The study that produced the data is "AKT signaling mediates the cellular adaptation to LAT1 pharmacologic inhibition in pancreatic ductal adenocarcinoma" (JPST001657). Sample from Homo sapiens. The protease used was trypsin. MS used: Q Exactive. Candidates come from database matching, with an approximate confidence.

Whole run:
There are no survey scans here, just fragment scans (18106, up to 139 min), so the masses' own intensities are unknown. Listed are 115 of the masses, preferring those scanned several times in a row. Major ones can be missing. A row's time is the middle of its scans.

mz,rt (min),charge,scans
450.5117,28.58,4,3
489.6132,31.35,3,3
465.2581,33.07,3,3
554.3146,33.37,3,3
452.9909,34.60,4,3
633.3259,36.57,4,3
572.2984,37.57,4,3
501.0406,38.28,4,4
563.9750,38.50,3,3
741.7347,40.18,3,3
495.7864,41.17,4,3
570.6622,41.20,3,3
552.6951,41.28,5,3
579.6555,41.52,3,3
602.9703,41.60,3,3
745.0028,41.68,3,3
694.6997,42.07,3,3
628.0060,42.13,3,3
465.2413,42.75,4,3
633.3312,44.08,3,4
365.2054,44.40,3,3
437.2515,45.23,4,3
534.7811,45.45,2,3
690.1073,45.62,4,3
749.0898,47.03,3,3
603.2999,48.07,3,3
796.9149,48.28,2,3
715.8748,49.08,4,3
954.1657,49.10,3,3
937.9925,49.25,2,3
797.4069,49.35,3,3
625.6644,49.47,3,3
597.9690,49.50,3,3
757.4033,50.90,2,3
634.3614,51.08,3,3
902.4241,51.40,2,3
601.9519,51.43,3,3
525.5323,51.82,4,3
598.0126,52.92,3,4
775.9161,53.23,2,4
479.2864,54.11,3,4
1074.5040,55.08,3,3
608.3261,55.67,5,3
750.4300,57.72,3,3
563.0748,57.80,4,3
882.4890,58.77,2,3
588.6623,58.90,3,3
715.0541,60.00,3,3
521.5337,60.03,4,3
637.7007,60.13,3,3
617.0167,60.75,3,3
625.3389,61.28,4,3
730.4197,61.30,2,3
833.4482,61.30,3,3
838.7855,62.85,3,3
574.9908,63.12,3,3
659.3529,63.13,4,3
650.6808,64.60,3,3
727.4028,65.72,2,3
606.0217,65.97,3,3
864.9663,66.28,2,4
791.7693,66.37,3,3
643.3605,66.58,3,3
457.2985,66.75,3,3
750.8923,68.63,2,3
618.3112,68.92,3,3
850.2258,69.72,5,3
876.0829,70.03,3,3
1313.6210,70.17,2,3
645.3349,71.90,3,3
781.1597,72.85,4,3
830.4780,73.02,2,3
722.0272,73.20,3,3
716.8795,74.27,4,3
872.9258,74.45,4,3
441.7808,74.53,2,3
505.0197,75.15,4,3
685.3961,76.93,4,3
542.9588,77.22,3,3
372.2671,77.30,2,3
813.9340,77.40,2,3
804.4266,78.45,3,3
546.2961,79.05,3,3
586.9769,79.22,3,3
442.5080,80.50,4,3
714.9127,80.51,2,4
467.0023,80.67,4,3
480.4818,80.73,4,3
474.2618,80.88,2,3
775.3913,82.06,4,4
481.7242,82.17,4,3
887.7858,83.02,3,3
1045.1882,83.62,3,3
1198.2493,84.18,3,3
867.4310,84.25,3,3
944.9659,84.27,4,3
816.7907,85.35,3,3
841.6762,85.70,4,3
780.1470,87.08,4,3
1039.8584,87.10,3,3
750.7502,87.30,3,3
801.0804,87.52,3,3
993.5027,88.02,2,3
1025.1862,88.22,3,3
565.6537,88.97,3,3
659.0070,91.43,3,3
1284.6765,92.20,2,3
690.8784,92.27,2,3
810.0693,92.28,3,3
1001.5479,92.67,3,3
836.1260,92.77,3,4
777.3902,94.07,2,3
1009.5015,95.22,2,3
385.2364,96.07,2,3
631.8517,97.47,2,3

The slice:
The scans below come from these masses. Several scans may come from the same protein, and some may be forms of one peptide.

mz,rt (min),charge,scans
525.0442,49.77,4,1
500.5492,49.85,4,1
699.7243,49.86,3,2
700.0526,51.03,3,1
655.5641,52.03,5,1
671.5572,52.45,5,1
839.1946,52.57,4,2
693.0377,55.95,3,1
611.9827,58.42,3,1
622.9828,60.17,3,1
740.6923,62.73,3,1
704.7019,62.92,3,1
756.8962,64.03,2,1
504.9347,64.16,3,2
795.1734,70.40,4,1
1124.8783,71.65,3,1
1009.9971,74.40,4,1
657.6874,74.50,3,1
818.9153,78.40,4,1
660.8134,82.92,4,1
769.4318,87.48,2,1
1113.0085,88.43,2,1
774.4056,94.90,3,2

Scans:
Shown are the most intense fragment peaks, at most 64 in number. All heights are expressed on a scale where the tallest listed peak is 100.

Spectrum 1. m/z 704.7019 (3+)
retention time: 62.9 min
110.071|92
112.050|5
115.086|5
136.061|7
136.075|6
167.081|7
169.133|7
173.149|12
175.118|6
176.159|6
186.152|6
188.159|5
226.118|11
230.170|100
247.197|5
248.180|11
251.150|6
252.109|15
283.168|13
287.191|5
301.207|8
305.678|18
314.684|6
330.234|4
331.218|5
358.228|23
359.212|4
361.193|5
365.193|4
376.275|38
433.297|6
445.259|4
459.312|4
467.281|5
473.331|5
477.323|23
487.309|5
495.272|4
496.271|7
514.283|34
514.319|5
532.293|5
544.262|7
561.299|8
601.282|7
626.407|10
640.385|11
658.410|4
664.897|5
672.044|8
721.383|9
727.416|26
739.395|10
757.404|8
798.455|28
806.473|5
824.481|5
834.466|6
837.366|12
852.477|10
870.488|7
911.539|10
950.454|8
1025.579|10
Peak assignments: imm. H (110.07), imm. Y (136.08), internal PQ (226.12), whole tag (230.17), internal LH (251.15), internal HN (252.11), a1 (330.23), b1 (358.23), internal LHN (365.19), y1 (376.28), b2 (445.26), y2-H2O (459.31), y2 (477.32), b7-H3PO4 2+ (495.27), b3-H3PO4 (514.28), b7 2+ (544.26), b8 2+ (601.28), y3 (640.39), parent-H3PO4 3+ (672.04), y4 (727.42), b5-H3PO4 (739.40), y5 (798.46), b5 (837.37), b6-H3PO4 (852.48), y6 (911.54), b6 (950.45), y7 (1025.58)
Top candidate: (tmt)-QSS(ph)PQLHNLASYTK(tmt)
Confidence: very strong
Other candidates: none
Source protein: Dynamin-binding protein (DNMBP, Q6XZF7)

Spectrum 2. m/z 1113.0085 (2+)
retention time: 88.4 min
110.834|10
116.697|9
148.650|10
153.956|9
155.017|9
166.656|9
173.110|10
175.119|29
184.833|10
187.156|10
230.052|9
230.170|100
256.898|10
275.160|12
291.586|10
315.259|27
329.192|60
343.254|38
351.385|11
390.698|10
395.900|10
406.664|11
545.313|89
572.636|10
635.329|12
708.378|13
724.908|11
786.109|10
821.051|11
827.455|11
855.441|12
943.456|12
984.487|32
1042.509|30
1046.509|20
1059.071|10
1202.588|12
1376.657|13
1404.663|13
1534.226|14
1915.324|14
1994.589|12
Peak assignments: y1 (175.12), whole tag (230.17), a1 (315.26), y3 (329.19), b1 (343.25), b3 (545.31), b4 (708.38), b5 (855.44), b6 (984.49), b8 (1202.59)
Top candidate: (tmt)-ISDYFEFAGGSAPGTS(ph)PGR
Confidence: moderate
Other candidates: (tmt)-ISDYFEFAGGS(ph)APGTSPGR - very weak; (tmt)-ISDYFEFAGGSAPGT(ph)SPGR - very weak
Source protein: Serine/threonine-protein kinase tousled-like 2 (TLK2, Q86UE8)

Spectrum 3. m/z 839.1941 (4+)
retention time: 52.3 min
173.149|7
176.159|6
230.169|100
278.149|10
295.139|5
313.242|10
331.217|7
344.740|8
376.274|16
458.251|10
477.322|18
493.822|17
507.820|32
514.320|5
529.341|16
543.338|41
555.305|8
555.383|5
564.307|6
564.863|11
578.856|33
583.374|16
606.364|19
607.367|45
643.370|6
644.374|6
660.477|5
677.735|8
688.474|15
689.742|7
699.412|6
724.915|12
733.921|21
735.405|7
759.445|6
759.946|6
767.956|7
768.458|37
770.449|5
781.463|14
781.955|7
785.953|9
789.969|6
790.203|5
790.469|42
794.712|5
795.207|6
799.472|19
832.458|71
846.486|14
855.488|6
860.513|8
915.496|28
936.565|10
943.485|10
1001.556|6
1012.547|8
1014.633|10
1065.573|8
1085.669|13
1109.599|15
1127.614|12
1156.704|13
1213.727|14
Peak assignments: whole tag (230.17), b1 (331.22), b2 2+ (344.74), y1 (376.27), y6-H3PO4 2+ (458.25), y2 (477.32), b5 2+ (507.82), b6 2+ (543.34), y8-H3PO4 2+ (555.31), b7 2+ (578.86), internal PQK(tmt) (583.37), y3 (606.36), b8 2+ (607.37), a2 (660.48), b2 (688.47), b10 2+ (699.41), b11-H3PO4 2+ (733.92), y4 (735.41), y5 (832.46), y6-H3PO4 (915.50), y7-H3PO4 (1012.55), b5 (1014.63), b14-NH3 2+ (1065.57), b6 (1085.67), y8-H3PO4 (1109.60), b7 (1156.70), b8 (1213.73)
Top candidate: (tmt)-TK(tmt)PTQAAGPSS(ph)PQK(tmt)PPT(ph)PEETK(tmt)
Confidence: strong
Other candidates: none
Source protein: DNA repair protein XRCC1 (XRCC1, P18887)

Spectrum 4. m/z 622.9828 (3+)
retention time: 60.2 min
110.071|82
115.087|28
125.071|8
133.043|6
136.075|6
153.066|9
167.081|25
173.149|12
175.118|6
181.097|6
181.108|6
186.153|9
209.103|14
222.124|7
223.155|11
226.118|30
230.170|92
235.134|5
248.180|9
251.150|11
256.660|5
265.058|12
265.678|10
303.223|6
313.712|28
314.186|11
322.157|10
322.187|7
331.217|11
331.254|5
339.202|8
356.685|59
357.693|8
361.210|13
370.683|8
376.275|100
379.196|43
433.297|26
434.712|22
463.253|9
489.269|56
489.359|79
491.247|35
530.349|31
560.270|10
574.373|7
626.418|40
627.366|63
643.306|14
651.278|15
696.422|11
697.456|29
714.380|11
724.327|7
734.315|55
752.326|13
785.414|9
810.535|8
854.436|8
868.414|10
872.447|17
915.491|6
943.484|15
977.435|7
Peak assignments: imm. H (110.07), imm. C(cam) (133.04), whole tag (230.17), a1 (303.22), y3 2+ (313.71), internal LAH (322.19), b1 (331.22), internal PQL (339.20), y1 (376.28), a2 (463.25), y2 (489.36), b2 (491.25), y3 (626.42), b3 (651.28), y4 (697.46), b4-H3PO4 (734.32), y5 (810.54)
Top candidate: (tmt)-TC(cam)C(cam)T(ph)PQLAHLK(tmt)
Confidence: very strong
Other candidates: none
Source protein: Partner and localizer of BRCA2 (PALB2, Q86YC2)

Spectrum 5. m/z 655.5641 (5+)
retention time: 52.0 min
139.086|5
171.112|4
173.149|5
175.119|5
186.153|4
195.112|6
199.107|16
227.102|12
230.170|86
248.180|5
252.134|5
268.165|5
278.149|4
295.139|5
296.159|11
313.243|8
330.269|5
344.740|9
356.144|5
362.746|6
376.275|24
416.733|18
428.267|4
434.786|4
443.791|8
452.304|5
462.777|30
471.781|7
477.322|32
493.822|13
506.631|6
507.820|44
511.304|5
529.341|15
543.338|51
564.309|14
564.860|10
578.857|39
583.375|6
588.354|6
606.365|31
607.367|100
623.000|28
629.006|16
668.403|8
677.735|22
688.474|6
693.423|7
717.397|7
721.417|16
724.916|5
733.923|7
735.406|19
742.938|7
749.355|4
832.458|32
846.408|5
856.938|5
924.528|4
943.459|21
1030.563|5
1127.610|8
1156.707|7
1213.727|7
Relative to scan 3, this peptide measures about 79.96 Da lighter. Shared peaks include that scan's b7 2+, b8, b8 2+, y1, y2, y3, y4 and y5.
Peak assignments: internal PT-CO (171.11), internal PP (195.11), internal PT (199.11), internal PE (227.10), whole tag (230.17), internal PPT-H2O (278.15), internal PPT (296.16), b2 2+ (344.74), internal PEE (356.14), y1 (376.28), y5 2+ (416.73), b4-H2O 2+ (434.79), b4 2+ (443.79), y2 (477.32), b5 2+ (507.82), b6 2+ (543.34), y8 2+ (564.31), b7 2+ (578.86), internal PQK(tmt) (583.38), y3-H2O (588.35), y3 (606.37), b8 2+ (607.37), b2 (688.47), y4-H2O (717.40), b11-H3PO4 2+ (733.92), y4 (735.41), y9 2+ (742.94), y5 (832.46), y7 (1030.56), y8 (1127.61), b7 (1156.71), b8 (1213.73)
Top candidate: (tmt)-TK(tmt)PTQAAGPSS(ph)PQK(tmt)PPTPEETK(tmt)
Confidence: moderate
Other candidates: (tmt)-TK(tmt)PTQAAGPS(ph)SPQK(tmt)PPTPEETK(tmt) - very weak
Source protein: DNA repair protein XRCC1 (XRCC1, P18887)

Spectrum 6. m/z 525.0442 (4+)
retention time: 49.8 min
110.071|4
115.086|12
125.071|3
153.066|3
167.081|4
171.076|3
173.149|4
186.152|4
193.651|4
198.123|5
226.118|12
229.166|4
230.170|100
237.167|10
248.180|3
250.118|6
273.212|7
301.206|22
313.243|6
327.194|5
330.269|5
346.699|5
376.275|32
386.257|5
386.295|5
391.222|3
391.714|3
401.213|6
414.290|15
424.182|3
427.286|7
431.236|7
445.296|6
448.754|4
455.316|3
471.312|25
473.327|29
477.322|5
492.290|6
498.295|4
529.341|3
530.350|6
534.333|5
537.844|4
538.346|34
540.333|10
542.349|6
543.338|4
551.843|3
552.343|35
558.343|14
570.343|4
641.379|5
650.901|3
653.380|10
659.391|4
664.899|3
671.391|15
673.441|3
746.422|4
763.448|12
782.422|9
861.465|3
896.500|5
Peak assignments: internal PQ-CO (198.12), internal PQ (226.12), whole tag (230.17), y2 2+ (237.17), a1 (273.21), b1 (301.21), y1 (376.28), a2 (386.30), b2 (414.29), internal SK(tmt)-H2O (427.29), internal SK(tmt) (445.30), y6-H3PO4 2+ (448.75), y2-H2O (455.32), b3 (471.31), y2 (473.33), a4 (530.35), b4-H2O (540.33), y3-H3PO4 (542.35), b7-H2O 2+ (543.34), b7 2+ (552.34), b4 (558.34), b5-H2O (641.38), b5 (659.39), b9 2+ (664.90), y4-H3PO4 (671.39), b6 (746.42), y6-H3PO4 (896.50)
Top candidate: (tmt)-AIGSTSK(tmt)PQES(ph)PK(tmt)
Confidence: very strong
Other candidates: none
Source protein: DNA repair protein XRCC1 (XRCC1, P18887)

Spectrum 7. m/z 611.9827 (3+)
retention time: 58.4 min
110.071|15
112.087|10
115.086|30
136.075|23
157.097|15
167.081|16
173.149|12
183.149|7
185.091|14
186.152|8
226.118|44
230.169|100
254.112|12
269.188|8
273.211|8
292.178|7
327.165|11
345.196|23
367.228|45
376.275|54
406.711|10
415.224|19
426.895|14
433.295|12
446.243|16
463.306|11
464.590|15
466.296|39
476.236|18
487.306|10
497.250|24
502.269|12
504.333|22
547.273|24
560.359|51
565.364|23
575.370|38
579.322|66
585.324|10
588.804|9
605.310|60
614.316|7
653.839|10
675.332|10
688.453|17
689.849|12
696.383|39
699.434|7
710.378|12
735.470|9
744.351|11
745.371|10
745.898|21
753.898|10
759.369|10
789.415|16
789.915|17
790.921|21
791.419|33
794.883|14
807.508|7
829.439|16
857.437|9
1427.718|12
Peak assignments: imm. R-NH3 (112.09), imm. Y (136.08), whole tag (230.17), b1 (345.20), y1 (376.28), y2 (463.31), b2 (476.24), y10 3+ (497.25), b3 (547.27), y3 (560.36), parent-H3PO4 3+ (579.32), b8-H3PO4 2+ (588.80), b4 (675.33), y10-H3PO4 2+ (696.38), y4-NH3 (699.43), b5-H3PO4 (744.35), y10 2+ (745.37), b6-H3PO4 (857.44)
Top candidate: (tmt)-DMAQS(ph)IYRPSK(tmt)
Confidence: very strong
Other candidates: none
Source protein: SNW domain-containing protein 1 (SNW1, Q13573)

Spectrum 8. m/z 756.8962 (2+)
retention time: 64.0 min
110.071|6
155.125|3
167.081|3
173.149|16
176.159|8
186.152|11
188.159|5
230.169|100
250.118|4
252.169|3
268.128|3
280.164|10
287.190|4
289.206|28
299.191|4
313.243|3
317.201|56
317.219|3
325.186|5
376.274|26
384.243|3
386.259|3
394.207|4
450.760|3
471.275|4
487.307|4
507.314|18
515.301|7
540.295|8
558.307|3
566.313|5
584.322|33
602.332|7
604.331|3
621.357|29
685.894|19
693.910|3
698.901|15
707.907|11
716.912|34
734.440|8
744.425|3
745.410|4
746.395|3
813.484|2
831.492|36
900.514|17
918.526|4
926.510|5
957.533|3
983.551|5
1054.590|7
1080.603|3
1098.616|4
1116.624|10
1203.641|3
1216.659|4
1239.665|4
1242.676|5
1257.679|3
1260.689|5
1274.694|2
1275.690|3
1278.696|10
Peak assignments: whole tag (230.17), a1 (289.21), b1 (317.20), internal PLN (325.19), y1 (376.27), a2 (386.26), y6-H3PO4 2+ (450.76), a3 (487.31), y2 (507.31), b3 (515.30), b4-H3PO4 (584.32), y3-NH3 (604.33), y3 (621.36), parent-H3PO4 2+ (707.91), y4 (734.44), y5 (831.49), y6-H3PO4 (900.51), y8-H3PO4 (1098.62)
Top candidate: (tmt)-SPTS(ph)PLNMK(tmt)
Confidence: very strong
Other candidates: none
Source protein: SWI/SNF-related matrix-associated actin-dependent regulator of chromatin subfamily A member 1 (SMARCA1, P28370)

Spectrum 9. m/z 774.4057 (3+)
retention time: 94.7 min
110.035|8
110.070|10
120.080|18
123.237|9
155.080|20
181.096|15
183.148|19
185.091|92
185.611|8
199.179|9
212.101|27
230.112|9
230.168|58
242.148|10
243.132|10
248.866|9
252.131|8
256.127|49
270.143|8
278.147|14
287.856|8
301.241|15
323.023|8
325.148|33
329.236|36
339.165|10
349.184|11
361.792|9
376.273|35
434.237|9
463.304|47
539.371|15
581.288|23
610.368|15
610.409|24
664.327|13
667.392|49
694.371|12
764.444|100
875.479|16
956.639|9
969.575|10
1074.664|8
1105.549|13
Peak assignments: imm. F (120.08), internal PG (155.08), b2 (185.09), internal AAS-H2O (212.10), internal AAS (230.11), whole tag (230.17), internal LQ (242.15), internal LE (243.13), internal PPG (252.13), b3 (256.13), b4-H2O (325.15), internal PPGS (339.17), y1 (376.27), y2 (463.30), internal PPGSLE (581.29), y3 (610.37), y4 (667.39), y5 (764.44), y6-NH3 (875.48), b12-H3PO4 (1105.55)
Top candidate: (ac)-AAASVT(ph)PPGSLELLQPGFSK(tmt)
Confidence: moderate
Other candidates: (ac)-AAASVTPPGS(ph)LELLQPGFSK(tmt) - very weak; (ac)-AAAS(ph)VTPPGSLELLQPGFSK(tmt) - very weak
Source protein: TNF receptor-associated factor 2 (TRAF2, Q12933)

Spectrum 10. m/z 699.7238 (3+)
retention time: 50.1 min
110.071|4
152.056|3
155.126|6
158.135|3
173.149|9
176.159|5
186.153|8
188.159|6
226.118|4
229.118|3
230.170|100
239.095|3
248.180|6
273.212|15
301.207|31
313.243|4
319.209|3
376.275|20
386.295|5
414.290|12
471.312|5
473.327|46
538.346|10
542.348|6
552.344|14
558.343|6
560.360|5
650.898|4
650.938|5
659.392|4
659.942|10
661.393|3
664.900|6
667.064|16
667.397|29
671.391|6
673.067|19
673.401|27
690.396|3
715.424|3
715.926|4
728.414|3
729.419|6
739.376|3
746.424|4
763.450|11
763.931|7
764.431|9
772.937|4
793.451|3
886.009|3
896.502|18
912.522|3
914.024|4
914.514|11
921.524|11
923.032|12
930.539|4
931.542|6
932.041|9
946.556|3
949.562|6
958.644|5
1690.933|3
Same neutral mass as scan 6, in a different charge state and at about the same time. Recurring here: scan 6's b3, b4, b5, b6, b7 2+, b9 2+, y1 and y2.
Peak assignments: whole tag (230.17), a1 (273.21), b1 (301.21), y1 (376.28), a2 (386.30), b2 (414.29), b3 (471.31), y2 (473.33), y3-H3PO4 (542.35), b7 2+ (552.34), b4 (558.34), b5 (659.39), b9 2+ (664.90), parent-H3PO4 3+ (667.06), parent-H3PO4 3+ 13C (667.40), y4-H3PO4 (671.39), b6-H2O (728.41), b10 2+ (729.42), b6 (746.42), b11-H3PO4 2+ (763.93), b11-H3PO4 2+ 13C (764.43), y11-H3PO4 2+ (793.45), y6-H3PO4 (896.50)
Top candidate: (tmt)-AIGSTSK(tmt)PQES(ph)PK(tmt)
Confidence: very strong
Other candidates: none
Source protein: DNA repair protein XRCC1 (XRCC1, P18887)

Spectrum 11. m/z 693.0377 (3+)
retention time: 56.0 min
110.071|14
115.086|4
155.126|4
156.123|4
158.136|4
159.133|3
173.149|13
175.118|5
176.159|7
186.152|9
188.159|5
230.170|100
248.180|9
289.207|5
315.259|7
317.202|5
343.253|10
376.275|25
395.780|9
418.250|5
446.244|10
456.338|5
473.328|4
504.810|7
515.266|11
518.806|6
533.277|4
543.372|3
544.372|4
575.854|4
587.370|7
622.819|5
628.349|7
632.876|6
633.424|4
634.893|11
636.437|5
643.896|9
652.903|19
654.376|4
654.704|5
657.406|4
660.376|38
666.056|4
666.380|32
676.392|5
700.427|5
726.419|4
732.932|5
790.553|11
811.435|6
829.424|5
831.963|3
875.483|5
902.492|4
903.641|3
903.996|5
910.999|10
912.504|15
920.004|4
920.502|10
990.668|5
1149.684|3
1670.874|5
Peak assignments: whole tag (230.17), a1 (289.21), b1 (317.20), y1 (376.28), y3 2+ (395.78), a2 (418.25), b2 (446.24), b3-H3PO4 (515.27), y6 2+ (575.85), b4-H3PO4 (628.35), y7 2+ (632.88), parent-H3PO4 3+ (660.38), y8 2+ (676.39), y9 2+ (732.93), y3 (790.55), b6-H3PO4 (829.42), y11-H3PO4 2+ (831.96), y4 (903.64), y5 (990.67)
Top candidate: (tmt)-SES(ph)LSNC(cam)SIGK(tmt)K(tmt)
Confidence: strong
Other candidates: (tmt)-SESLS(ph)NC(cam)SIGK(tmt)K(tmt) - very weak
Source protein: Ankyrin repeat and SAM domain-containing protein 1A (ANKS1A, Q92625)

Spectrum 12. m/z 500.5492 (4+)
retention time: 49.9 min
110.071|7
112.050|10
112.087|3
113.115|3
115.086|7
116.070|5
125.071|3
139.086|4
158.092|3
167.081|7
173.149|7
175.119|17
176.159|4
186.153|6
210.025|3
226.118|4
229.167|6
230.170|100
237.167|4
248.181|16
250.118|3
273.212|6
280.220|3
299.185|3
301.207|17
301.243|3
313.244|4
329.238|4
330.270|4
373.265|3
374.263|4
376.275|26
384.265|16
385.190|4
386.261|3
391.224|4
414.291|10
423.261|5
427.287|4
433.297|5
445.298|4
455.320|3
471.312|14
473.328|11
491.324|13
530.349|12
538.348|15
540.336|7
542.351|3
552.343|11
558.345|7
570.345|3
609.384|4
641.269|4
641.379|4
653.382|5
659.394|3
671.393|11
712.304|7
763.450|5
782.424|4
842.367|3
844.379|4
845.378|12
Relative to scan 6, the neutral mass is about 97.98 Da lighter. The peaks in common include that scan's b2, b3, b4, b5, b7 2+, y1, y2 and y2 2+.
Peak assignments: whole tag (230.17), y2 2+ (237.17), a1 (273.21), b1 (301.21), y1 (376.28), y5-H2O 2+ (391.22), b2 (414.29), y2-H2O (455.32), b3 (471.31), y2 (473.33), a4 (530.35), b4-H2O (540.34), y3 (542.35), b7 2+ (552.34), b4 (558.35), b5-H2O (641.38), y4-H2O (653.38), b5 (659.39), y4 (671.39), y5-NH3 (782.42)
Top candidate: (tmt)-AIGSTSK(tmt)PQES(-h2o)PK(tmt)
Confidence: strong
Other candidates: none
Source protein: DNA repair protein XRCC1 (XRCC1, P18887)

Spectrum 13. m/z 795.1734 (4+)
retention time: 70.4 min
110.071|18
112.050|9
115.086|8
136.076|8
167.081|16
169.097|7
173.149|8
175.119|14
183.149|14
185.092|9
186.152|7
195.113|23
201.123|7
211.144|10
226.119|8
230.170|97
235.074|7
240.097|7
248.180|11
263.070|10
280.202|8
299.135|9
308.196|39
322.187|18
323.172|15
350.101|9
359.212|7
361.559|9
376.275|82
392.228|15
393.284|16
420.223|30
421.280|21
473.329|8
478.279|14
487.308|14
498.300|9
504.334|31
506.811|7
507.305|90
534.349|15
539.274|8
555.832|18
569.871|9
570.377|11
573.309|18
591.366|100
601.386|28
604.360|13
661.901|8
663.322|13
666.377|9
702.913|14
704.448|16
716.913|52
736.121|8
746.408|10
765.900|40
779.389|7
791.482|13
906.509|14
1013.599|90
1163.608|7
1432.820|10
Peak assignments: internal PL-CO (183.15), internal PP (195.11), internal IS (201.12), internal PL (211.14), internal PQ (226.12), whole tag (230.17), internal SM(ox) (235.07), internal M(ox)D (263.07), internal PPL (308.20), internal PPQ (323.17), internal SM(ox)D (350.10), b1 (359.21), y1 (376.28), internal PPPQ (420.22), internal PPLI (421.28), y2-NH3 (487.31), y2 (504.33), b5-H3PO4 2+ (507.31), b6-H3PO4 2+ (555.83), b3 (573.31), y3 (591.37), b7-H3PO4 2+ (604.36), y4 (704.45), b9-H3PO4 2+ (716.91), b9 2+ (765.90), y5 (791.48), y6 (906.51), b5-H3PO4 (1013.60), y9-CH4SO (1163.61), b9-H3PO4 (1432.82)
Top candidate: (tmt)-EVDK(tmt)T(ph)PPPQPPLISSM(ox)DSISQK(tmt)
Confidence: very strong
Other candidates: none
Source protein: Ankyrin repeat and SAM domain-containing protein 1A (ANKS1A, Q92625)

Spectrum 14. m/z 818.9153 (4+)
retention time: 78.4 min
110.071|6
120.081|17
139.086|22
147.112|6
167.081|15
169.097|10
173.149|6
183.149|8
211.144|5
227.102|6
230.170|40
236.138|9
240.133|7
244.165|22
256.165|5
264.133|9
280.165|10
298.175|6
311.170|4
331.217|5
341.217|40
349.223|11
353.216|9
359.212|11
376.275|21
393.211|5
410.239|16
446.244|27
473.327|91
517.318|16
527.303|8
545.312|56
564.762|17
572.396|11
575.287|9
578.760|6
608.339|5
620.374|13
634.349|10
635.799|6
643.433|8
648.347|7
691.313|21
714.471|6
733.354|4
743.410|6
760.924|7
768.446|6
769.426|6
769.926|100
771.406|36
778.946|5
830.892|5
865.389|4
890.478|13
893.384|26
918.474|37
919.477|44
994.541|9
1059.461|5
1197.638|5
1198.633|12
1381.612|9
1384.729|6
Peak assignments: -
Top candidate: no peptide assigned

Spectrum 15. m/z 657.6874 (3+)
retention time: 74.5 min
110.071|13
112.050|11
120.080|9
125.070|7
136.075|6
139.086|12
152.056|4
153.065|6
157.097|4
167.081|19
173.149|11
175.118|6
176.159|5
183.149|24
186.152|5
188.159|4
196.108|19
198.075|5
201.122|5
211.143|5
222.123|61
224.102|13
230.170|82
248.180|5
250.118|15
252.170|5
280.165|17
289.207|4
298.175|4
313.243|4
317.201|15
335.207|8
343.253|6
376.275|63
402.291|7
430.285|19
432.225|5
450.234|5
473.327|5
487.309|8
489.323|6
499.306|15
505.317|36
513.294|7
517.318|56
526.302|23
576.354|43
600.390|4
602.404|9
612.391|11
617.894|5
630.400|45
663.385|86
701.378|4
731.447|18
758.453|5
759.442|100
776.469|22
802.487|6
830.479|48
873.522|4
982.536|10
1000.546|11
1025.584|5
Peak assignments: internal PL-CO (183.15), internal LS (201.12), internal PL (211.14), whole tag (230.17), y3-NH3 2+ (280.17), a1 (289.21), internal PLS (298.18), b1 (317.20), y1 (376.28), a2 (402.29), b2 (430.29), y2-H2O (487.31), a3 (489.32), b3-H2O (499.31), y2 (505.32), b3 (517.32), y3 (576.35), a4 (602.40), b4-H2O (612.39), b4 (630.40), y4 (663.39), a5 (731.45), y5-H2O (758.45), b5 (759.44), y5 (776.47), a6 (802.49), b6 (830.48), y6 (873.52), b8-H3PO4 (1000.55)
Top candidate: (tmt)-SLSLEATS(ph)PLSAEK(tmt)
Confidence: strong
Other candidates: (tmt)-SLSLEAT(ph)SPLSAEK(tmt) - very weak
Source protein: Partner and localizer of BRCA2 (PALB2, Q86YC2)

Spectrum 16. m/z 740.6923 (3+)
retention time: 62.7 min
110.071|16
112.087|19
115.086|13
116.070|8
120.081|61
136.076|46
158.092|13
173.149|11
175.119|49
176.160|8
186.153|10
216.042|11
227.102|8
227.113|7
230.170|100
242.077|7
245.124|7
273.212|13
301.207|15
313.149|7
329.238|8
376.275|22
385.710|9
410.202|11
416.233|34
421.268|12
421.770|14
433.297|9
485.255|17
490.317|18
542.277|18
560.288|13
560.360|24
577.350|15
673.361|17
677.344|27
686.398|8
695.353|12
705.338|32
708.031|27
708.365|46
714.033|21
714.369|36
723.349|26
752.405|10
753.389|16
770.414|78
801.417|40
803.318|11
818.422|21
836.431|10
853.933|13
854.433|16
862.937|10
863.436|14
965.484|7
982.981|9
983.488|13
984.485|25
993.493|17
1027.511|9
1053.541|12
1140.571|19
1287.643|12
Peak assignments: imm. R-NH3 (112.09), imm. F (120.08), imm. Y (136.08), y1-NH3 (158.09), y1 (175.12), whole tag (230.17), y2-NH3 (245.12), a1 (273.21), b1 (301.21), internal PSQ (313.15), y7 2+ (385.71), internal PPSQ (410.20), b2 (416.23), b3-H3PO4 (485.26), b4-H3PO4 (542.28), y6 (673.36), b5-H3PO4 (705.34), parent-H3PO4 3+ (708.03), parent-H3PO4 3+ 13C (708.37), y7-H2O (752.41), y7-NH3 (753.39), y7 (770.41), b5 (803.32), b6-H3PO4 (818.42), y16-H3PO4 2+ (853.93), y16-H3PO4 2+ 13C (854.43), b7-H3PO4 (965.48), y10-NH3 (1053.54), y11-NH3 (1140.57), y12-NH3 (1287.64)
Top candidate: (tmt)-ADS(ph)GYLFSGSRPPSQVSR
Confidence: very strong
Other candidates: none
Source protein: Transmembrane protein 201 (TMEM201, Q5SNT2)

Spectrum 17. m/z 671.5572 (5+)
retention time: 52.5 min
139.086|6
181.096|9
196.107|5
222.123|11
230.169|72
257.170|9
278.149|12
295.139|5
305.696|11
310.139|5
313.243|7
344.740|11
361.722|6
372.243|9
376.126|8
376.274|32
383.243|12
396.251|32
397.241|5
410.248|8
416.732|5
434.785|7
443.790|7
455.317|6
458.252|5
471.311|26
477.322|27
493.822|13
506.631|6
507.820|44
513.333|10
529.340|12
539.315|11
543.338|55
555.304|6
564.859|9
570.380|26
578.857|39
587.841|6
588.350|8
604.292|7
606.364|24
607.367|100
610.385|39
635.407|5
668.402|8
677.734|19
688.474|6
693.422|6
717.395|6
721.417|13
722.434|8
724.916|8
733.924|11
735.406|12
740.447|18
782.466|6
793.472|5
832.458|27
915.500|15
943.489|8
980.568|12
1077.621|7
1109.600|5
Same neutral mass as scan 3, in a different charge state and at about the same time. Shared peaks include scan 3's b6 2+, b7 2+, b8 2+, y1, y2, y3, y4 and y5.
Peak assignments: whole tag (230.17), b2 2+ (344.74), internal PPT(ph) (376.13), y1 (376.27), y5 2+ (416.73), b4-H2O 2+ (434.79), b4 2+ (443.79), internal K(tmt)P (455.32), y6-H3PO4 2+ (458.25), y2 (477.32), b5 2+ (507.82), b6 2+ (543.34), y8-H3PO4 2+ (555.30), b7 2+ (578.86), y3-H2O (588.35), y8 2+ (604.29), y3 (606.36), b8 2+ (607.37), b2 (688.47), y4-H2O (717.40), b11-H3PO4 2+ (733.92), y4 (735.41), y5 (832.46), y6-H3PO4 (915.50), y8-H3PO4 (1109.60)
Top candidate: (tmt)-TK(tmt)PTQAAGPSS(ph)PQK(tmt)PPT(ph)PEETK(tmt)
Confidence: moderate
Other candidates: (tmt)-TK(tmt)PTQAAGPS(ph)SPQK(tmt)PPT(ph)PEETK(tmt) - very weak
Source protein: DNA repair protein XRCC1 (XRCC1, P18887)

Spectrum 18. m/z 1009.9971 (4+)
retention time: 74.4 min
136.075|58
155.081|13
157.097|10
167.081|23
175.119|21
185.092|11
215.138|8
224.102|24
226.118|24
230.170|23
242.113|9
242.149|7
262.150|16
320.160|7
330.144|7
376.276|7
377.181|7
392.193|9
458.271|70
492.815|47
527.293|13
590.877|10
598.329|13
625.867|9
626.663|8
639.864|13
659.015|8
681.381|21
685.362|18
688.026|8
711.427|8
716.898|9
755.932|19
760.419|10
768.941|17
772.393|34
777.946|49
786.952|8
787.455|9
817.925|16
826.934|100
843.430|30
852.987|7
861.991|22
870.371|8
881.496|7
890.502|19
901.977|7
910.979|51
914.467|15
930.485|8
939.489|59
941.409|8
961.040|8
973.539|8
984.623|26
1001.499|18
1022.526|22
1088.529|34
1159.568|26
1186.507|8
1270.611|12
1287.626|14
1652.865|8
Peak assignments: imm. Y (136.08), internal GP (155.08), internal PS-CO (157.10), internal PS-H2O (167.08), y1 (175.12), internal PS (185.09), internal TL (215.14), internal GPS-H2O (224.10), internal PAG (226.12), whole tag (230.17), internal GPS (242.11), internal LQ (242.15), y2 (262.15), internal YAAA (377.18), y4 (458.27), b5-H3PO4 2+ (492.82), y5-H3PO4 (527.29), b7-H3PO4 2+ (590.88), y6-H3PO4 (598.33), b7 2+ (639.86), b8-H2O 2+ (681.38), y7-H3PO4 (685.36), b9-H2O 2+ (716.90), b10-H2O 2+ (760.42), y8-H3PO4 (772.39), b11-H3PO4 2+ (777.95), b11-H2O 2+ (817.93), b11 2+ (826.93), y9-H3PO4 (843.43), b13-H3PO4 2+ (861.99), y8 (870.37), b14-H3PO4 2+ (890.50), b13-H2O 2+ (901.98), b13 2+ (910.98), y10-H3PO4 (914.47), b14-H2O 2+ (930.49), b14 2+ (939.49), y9 (941.41), b5-H3PO4 (984.62), y11-H3PO4 (1001.50), b16-H2O 2+ (1022.53), y12-H3PO4 (1088.53), y13-H3PO4 (1159.57), y12 (1186.51), y14-H3PO4 (1287.63), b11 (1652.87)
Top candidate: (tmt)-INK(tmt)TS(ph)PVTASDPAGPSYAAATLQASSAASSAS(ph)PVSR
Confidence: strong
Other candidates: (tmt)-INK(tmt)T(ph)SPVTASDPAGPSYAAATLQASSAASSAS(ph)PVSR - very weak
Source protein: DNA repair protein XRCC1 (XRCC1, P18887)

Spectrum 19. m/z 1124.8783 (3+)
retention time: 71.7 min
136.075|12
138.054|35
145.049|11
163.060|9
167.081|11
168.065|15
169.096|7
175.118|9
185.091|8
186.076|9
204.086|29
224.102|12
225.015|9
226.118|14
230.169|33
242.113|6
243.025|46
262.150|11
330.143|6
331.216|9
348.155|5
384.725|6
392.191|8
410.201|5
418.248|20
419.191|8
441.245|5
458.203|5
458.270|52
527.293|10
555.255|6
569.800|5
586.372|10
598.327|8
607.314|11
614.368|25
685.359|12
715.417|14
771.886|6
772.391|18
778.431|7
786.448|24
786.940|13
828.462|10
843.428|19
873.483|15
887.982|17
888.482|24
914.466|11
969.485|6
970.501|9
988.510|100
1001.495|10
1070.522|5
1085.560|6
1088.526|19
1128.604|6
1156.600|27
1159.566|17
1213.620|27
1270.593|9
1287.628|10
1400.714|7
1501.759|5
Relative to scan 18, this peptide measures about 664.35 Da lighter. Recurring here: scan 18's y1, y2 and y4. Moved by the same mass: scan 18's b11 to 988.51 (b8 here).
Peak assignments: imm. Y (136.08), internal SP-H2O (167.08), internal PA (169.10), y1 (175.12), internal SP (185.09), internal GPS-H2O (224.10), internal PAG (226.12), whole tag (230.17), internal GPS (242.11), y2 (262.15), internal PSY-H2O (330.14), b1 (331.22), internal PSY (348.16), internal PAGPS (410.20), b2 (418.25), internal PSYA (419.19), y4-NH3 (441.25), y4 (458.27), y5-H3PO4 (527.29), a4 (586.37), y6-H3PO4 (598.33), b4 (614.37), y7-H3PO4 (685.36), b5 (715.42), y8-H3PO4 (772.39), b6 (786.45), y9-H3PO4 (843.43), b7 (873.48), y10-H3PO4 (914.47), b8-H2O (970.50), b8 (988.51), y11-H3PO4 (1001.50), b9 (1085.56), y12-H3PO4 (1088.53), a10 (1128.60), b10 (1156.60), y13-H3PO4 (1159.57), b11 (1213.62), y14-H3PO4 (1287.63), y15-H3PO4 (1400.71), y16-H3PO4 (1501.76)
Top candidate: (tmt)-TSPVTASDPAGPSYAAATLQASSAASSAS(ph)PVSR
Confidence: very strong
Other candidates: none
Source protein: DNA repair protein XRCC1 (XRCC1, P18887)

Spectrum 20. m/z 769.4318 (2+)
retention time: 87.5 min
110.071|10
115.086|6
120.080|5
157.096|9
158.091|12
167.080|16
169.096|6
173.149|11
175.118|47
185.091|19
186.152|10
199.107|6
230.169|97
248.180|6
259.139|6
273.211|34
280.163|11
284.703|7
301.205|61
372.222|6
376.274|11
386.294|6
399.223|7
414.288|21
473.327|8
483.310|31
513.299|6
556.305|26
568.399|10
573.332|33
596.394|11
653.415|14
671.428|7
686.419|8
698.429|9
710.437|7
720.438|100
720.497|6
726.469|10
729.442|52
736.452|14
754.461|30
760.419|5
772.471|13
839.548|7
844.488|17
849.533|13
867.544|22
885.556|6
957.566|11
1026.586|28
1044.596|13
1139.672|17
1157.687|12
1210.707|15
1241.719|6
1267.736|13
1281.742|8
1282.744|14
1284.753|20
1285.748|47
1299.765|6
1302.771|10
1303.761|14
Peak assignments: internal PS-CO (157.10), y1-NH3 (158.09), internal PS-H2O (167.08), y1 (175.12), internal PS (185.09), whole tag (230.17), y2-NH3 (259.14), a1 (273.21), b1 (301.21), y3-NH3 (372.22), a2 (386.29), internal TIPS (399.22), b2 (414.29), b3-H3PO4 (483.31), y5-NH3 (556.31), y5 (573.33), b4-H3PO4 (596.39), b5-H3PO4 (653.42), y6 (686.42), parent-H3PO4 2+ (720.44), b6-H3PO4 (754.46), parent-H2O 2+ (760.42), y8 (844.49), b7-H3PO4 (867.54), y9 (957.57), y10-H3PO4 (1026.59), y11-H3PO4 (1139.67)
Top candidate: (tmt)-ALS(ph)LGTIPSLTR
Confidence: very strong
Other candidates: none
Source protein: Transmembrane protein 201 (TMEM201, Q5SNT2)

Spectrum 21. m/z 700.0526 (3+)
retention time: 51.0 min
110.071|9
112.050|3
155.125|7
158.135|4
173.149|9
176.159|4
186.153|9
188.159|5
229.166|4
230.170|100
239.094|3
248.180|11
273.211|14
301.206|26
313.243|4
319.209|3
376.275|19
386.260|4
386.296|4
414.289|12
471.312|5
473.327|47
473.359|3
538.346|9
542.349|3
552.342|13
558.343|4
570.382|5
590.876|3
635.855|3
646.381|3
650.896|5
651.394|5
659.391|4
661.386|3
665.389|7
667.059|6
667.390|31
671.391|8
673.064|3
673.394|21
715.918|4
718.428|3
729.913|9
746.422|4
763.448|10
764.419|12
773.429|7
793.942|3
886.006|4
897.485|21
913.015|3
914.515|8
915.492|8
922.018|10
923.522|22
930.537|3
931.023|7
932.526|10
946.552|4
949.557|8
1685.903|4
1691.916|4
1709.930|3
Peak assignments: whole tag (230.17), a1 (273.21), b1 (301.21), y1 (376.28), a2 (386.30), b2 (414.29), b3 (471.31), y2 (473.33), y3-H3PO4 (542.35), b7 2+ (552.34), b4 (558.34), b5 (659.39), parent-H3PO4 3+ (667.06), parent-H3PO4 3+ 13C (667.39), y4-H3PO4 (671.39), a6 (718.43), b6 (746.42)
Top candidate: (tmt)-AIGSTSK(tmt)PQES(ph)PK(tmt) with an M+1 precursor
Confidence: strong
Other candidates: none
Source protein: DNA repair protein XRCC1 (XRCC1, P18887)

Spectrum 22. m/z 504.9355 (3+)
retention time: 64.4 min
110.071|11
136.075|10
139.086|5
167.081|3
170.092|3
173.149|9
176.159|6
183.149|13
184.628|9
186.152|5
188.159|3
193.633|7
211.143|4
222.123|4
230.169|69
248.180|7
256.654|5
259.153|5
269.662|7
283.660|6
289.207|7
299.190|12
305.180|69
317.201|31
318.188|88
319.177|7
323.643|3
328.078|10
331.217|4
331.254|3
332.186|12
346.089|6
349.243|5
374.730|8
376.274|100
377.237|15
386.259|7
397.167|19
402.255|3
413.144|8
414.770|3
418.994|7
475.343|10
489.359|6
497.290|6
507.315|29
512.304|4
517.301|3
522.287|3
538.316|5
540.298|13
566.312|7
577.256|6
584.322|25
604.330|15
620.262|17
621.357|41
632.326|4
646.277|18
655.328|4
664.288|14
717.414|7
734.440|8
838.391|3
Same neutral mass as scan 8, at another charge and at about the same time. A modification may sit on another residue here, which would move the fragments between the two sites. Shared peaks include scan 8's y1, y2, y3 and y4.
Peak assignments: whole tag (230.17), y1 (376.27), b1 (397.17), b3-H3PO4 (497.29), y2 (507.32), b3-H2O (577.26), b4-H3PO4 (584.32), y3-NH3 (604.33), y3 (621.36), b4-H2O (664.29), y4-NH3 (717.41), y4 (734.44)
Top candidate: (tmt)-S(ph)PTSPLNMK(tmt)
Confidence: strong
Other candidates: none
Source protein: SWI/SNF-related matrix-associated actin-dependent regulator of chromatin subfamily A member 1 (SMARCA1, P28370)

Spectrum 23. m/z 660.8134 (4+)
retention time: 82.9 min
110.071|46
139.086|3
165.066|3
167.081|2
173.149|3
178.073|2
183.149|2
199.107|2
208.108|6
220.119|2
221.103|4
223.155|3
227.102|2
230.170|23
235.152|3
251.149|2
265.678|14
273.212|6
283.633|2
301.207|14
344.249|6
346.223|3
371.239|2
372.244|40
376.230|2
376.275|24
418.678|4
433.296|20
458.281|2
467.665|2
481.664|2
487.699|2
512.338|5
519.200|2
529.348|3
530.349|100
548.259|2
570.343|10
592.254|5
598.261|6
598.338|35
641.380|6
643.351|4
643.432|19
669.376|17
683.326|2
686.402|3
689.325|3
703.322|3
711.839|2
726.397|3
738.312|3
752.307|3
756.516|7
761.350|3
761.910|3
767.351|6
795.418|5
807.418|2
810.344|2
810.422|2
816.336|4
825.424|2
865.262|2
Peak assignments: whole tag (230.17), y3 2+ (265.68), y1 (376.28), y3-H2O (512.34), y3 (530.35), b4-H3PO4 (598.34), y4 (643.43), b5-H3PO4 (669.38), y5 (756.52), b5 (767.35)
Top candidate: (tmt)-VS(ph)SP(ox)APMEGGEEEEELLGPK(tmt) with an M+1 precursor
Confidence: very weak
Other candidates: (tmt)-VSS(ph)PAPM(ox)EGGEEEEELLGPK(tmt) with an M+1 precursor - very weak
Source protein: AT-rich interactive domain-containing protein 1A (ARID1A, O14497), if the peptide is right

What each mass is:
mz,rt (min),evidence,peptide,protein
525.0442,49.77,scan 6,(tmt)-AIGSTSK(tmt)PQES(ph)PK(tmt),XRCC1
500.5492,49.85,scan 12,(tmt)-AIGSTSK(tmt)PQES(-h2o)PK(tmt),XRCC1
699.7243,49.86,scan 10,(tmt)-AIGSTSK(tmt)PQES(ph)PK(tmt),XRCC1
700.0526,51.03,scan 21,(tmt)-AIGSTSK(tmt)PQES(ph)PK(tmt) with an M+1 precursor,XRCC1
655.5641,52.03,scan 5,(tmt)-TK(tmt)PTQAAGPSS(ph)PQK(tmt)PPTPEETK(tmt) (site uncertain),XRCC1
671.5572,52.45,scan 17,(tmt)-TK(tmt)PTQAAGPSS(ph)PQK(tmt)PPT(ph)PEETK(tmt) (site uncertain),XRCC1
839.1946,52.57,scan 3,(tmt)-TK(tmt)PTQAAGPSS(ph)PQK(tmt)PPT(ph)PEETK(tmt),XRCC1
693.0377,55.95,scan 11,(tmt)-SES(ph)LSNC(cam)SIGK(tmt)K(tmt) (site uncertain),ANKS1A
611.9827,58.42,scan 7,(tmt)-DMAQS(ph)IYRPSK(tmt),SNW1
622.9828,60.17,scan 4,(tmt)-TC(cam)C(cam)T(ph)PQLAHLK(tmt),PALB2
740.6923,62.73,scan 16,(tmt)-ADS(ph)GYLFSGSRPPSQVSR,TMEM201
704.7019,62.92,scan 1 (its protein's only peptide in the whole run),(tmt)-QSS(ph)PQLHNLASYTK(tmt),DNMBP (rests on one peptide)
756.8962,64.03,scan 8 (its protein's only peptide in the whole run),(tmt)-SPTS(ph)PLNMK(tmt),SMARCA1 (rests on one peptide)
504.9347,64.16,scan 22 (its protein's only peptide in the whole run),(tmt)-S(ph)PTSPLNMK(tmt),SMARCA1 (rests on one peptide)
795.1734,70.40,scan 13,(tmt)-EVDK(tmt)T(ph)PPPQPPLISSM(ox)DSISQK(tmt),ANKS1A
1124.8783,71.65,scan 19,(tmt)-TSPVTASDPAGPSYAAATLQASSAASSAS(ph)PVSR,XRCC1
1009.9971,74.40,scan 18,(tmt)-INK(tmt)TS(ph)PVTASDPAGPSYAAATLQASSAASSAS(ph)PVSR (site uncertain),XRCC1
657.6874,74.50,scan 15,(tmt)-SLSLEATS(ph)PLSAEK(tmt) (site uncertain),PALB2
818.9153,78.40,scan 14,not assigned,-
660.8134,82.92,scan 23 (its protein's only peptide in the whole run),(tmt)-VS(ph)SP(ox)APMEGGEEEEELLGPK(tmt) with an M+1 precursor (only a guess),"ARID1A, if the peptide is right (rests on one peptide)"
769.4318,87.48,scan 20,(tmt)-ALS(ph)LGTIPSLTR,TMEM201
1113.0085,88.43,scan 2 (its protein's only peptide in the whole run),(tmt)-ISDYFEFAGGSAPGTS(ph)PGR (site uncertain),TLK2 (rests on one peptide)
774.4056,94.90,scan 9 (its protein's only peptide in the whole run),(ac)-AAASVT(ph)PPGSLELLQPGFSK(tmt) (site uncertain),TRAF2 (rests on one peptide)

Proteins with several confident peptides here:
- Scans 3, 5, 6, 10, 12, 17, 18, 19 and 21: 4 peptides of DNA repair protein XRCC1 (XRCC1, P18887). These scans cover residues 195-243 and 437-458 of its 633 residues.
- Scans 4 and 15: 2 peptides of Partner and localizer of BRCA2 (PALB2, Q86YC2). These scans cover residues 380-393 and 754-764 of its 1186 residues.
- Scans 11 and 13: 2 peptides of Ankyrin repeat and SAM domain-containing protein 1A (ANKS1A, Q92625). These scans cover residues 314-335 and 645-656 of its 1134 residues.
- Scans 16 and 20: 2 peptides of Transmembrane protein 201 (TMEM201, Q5SNT2). These scans cover residues 452-481 of its 666 residues.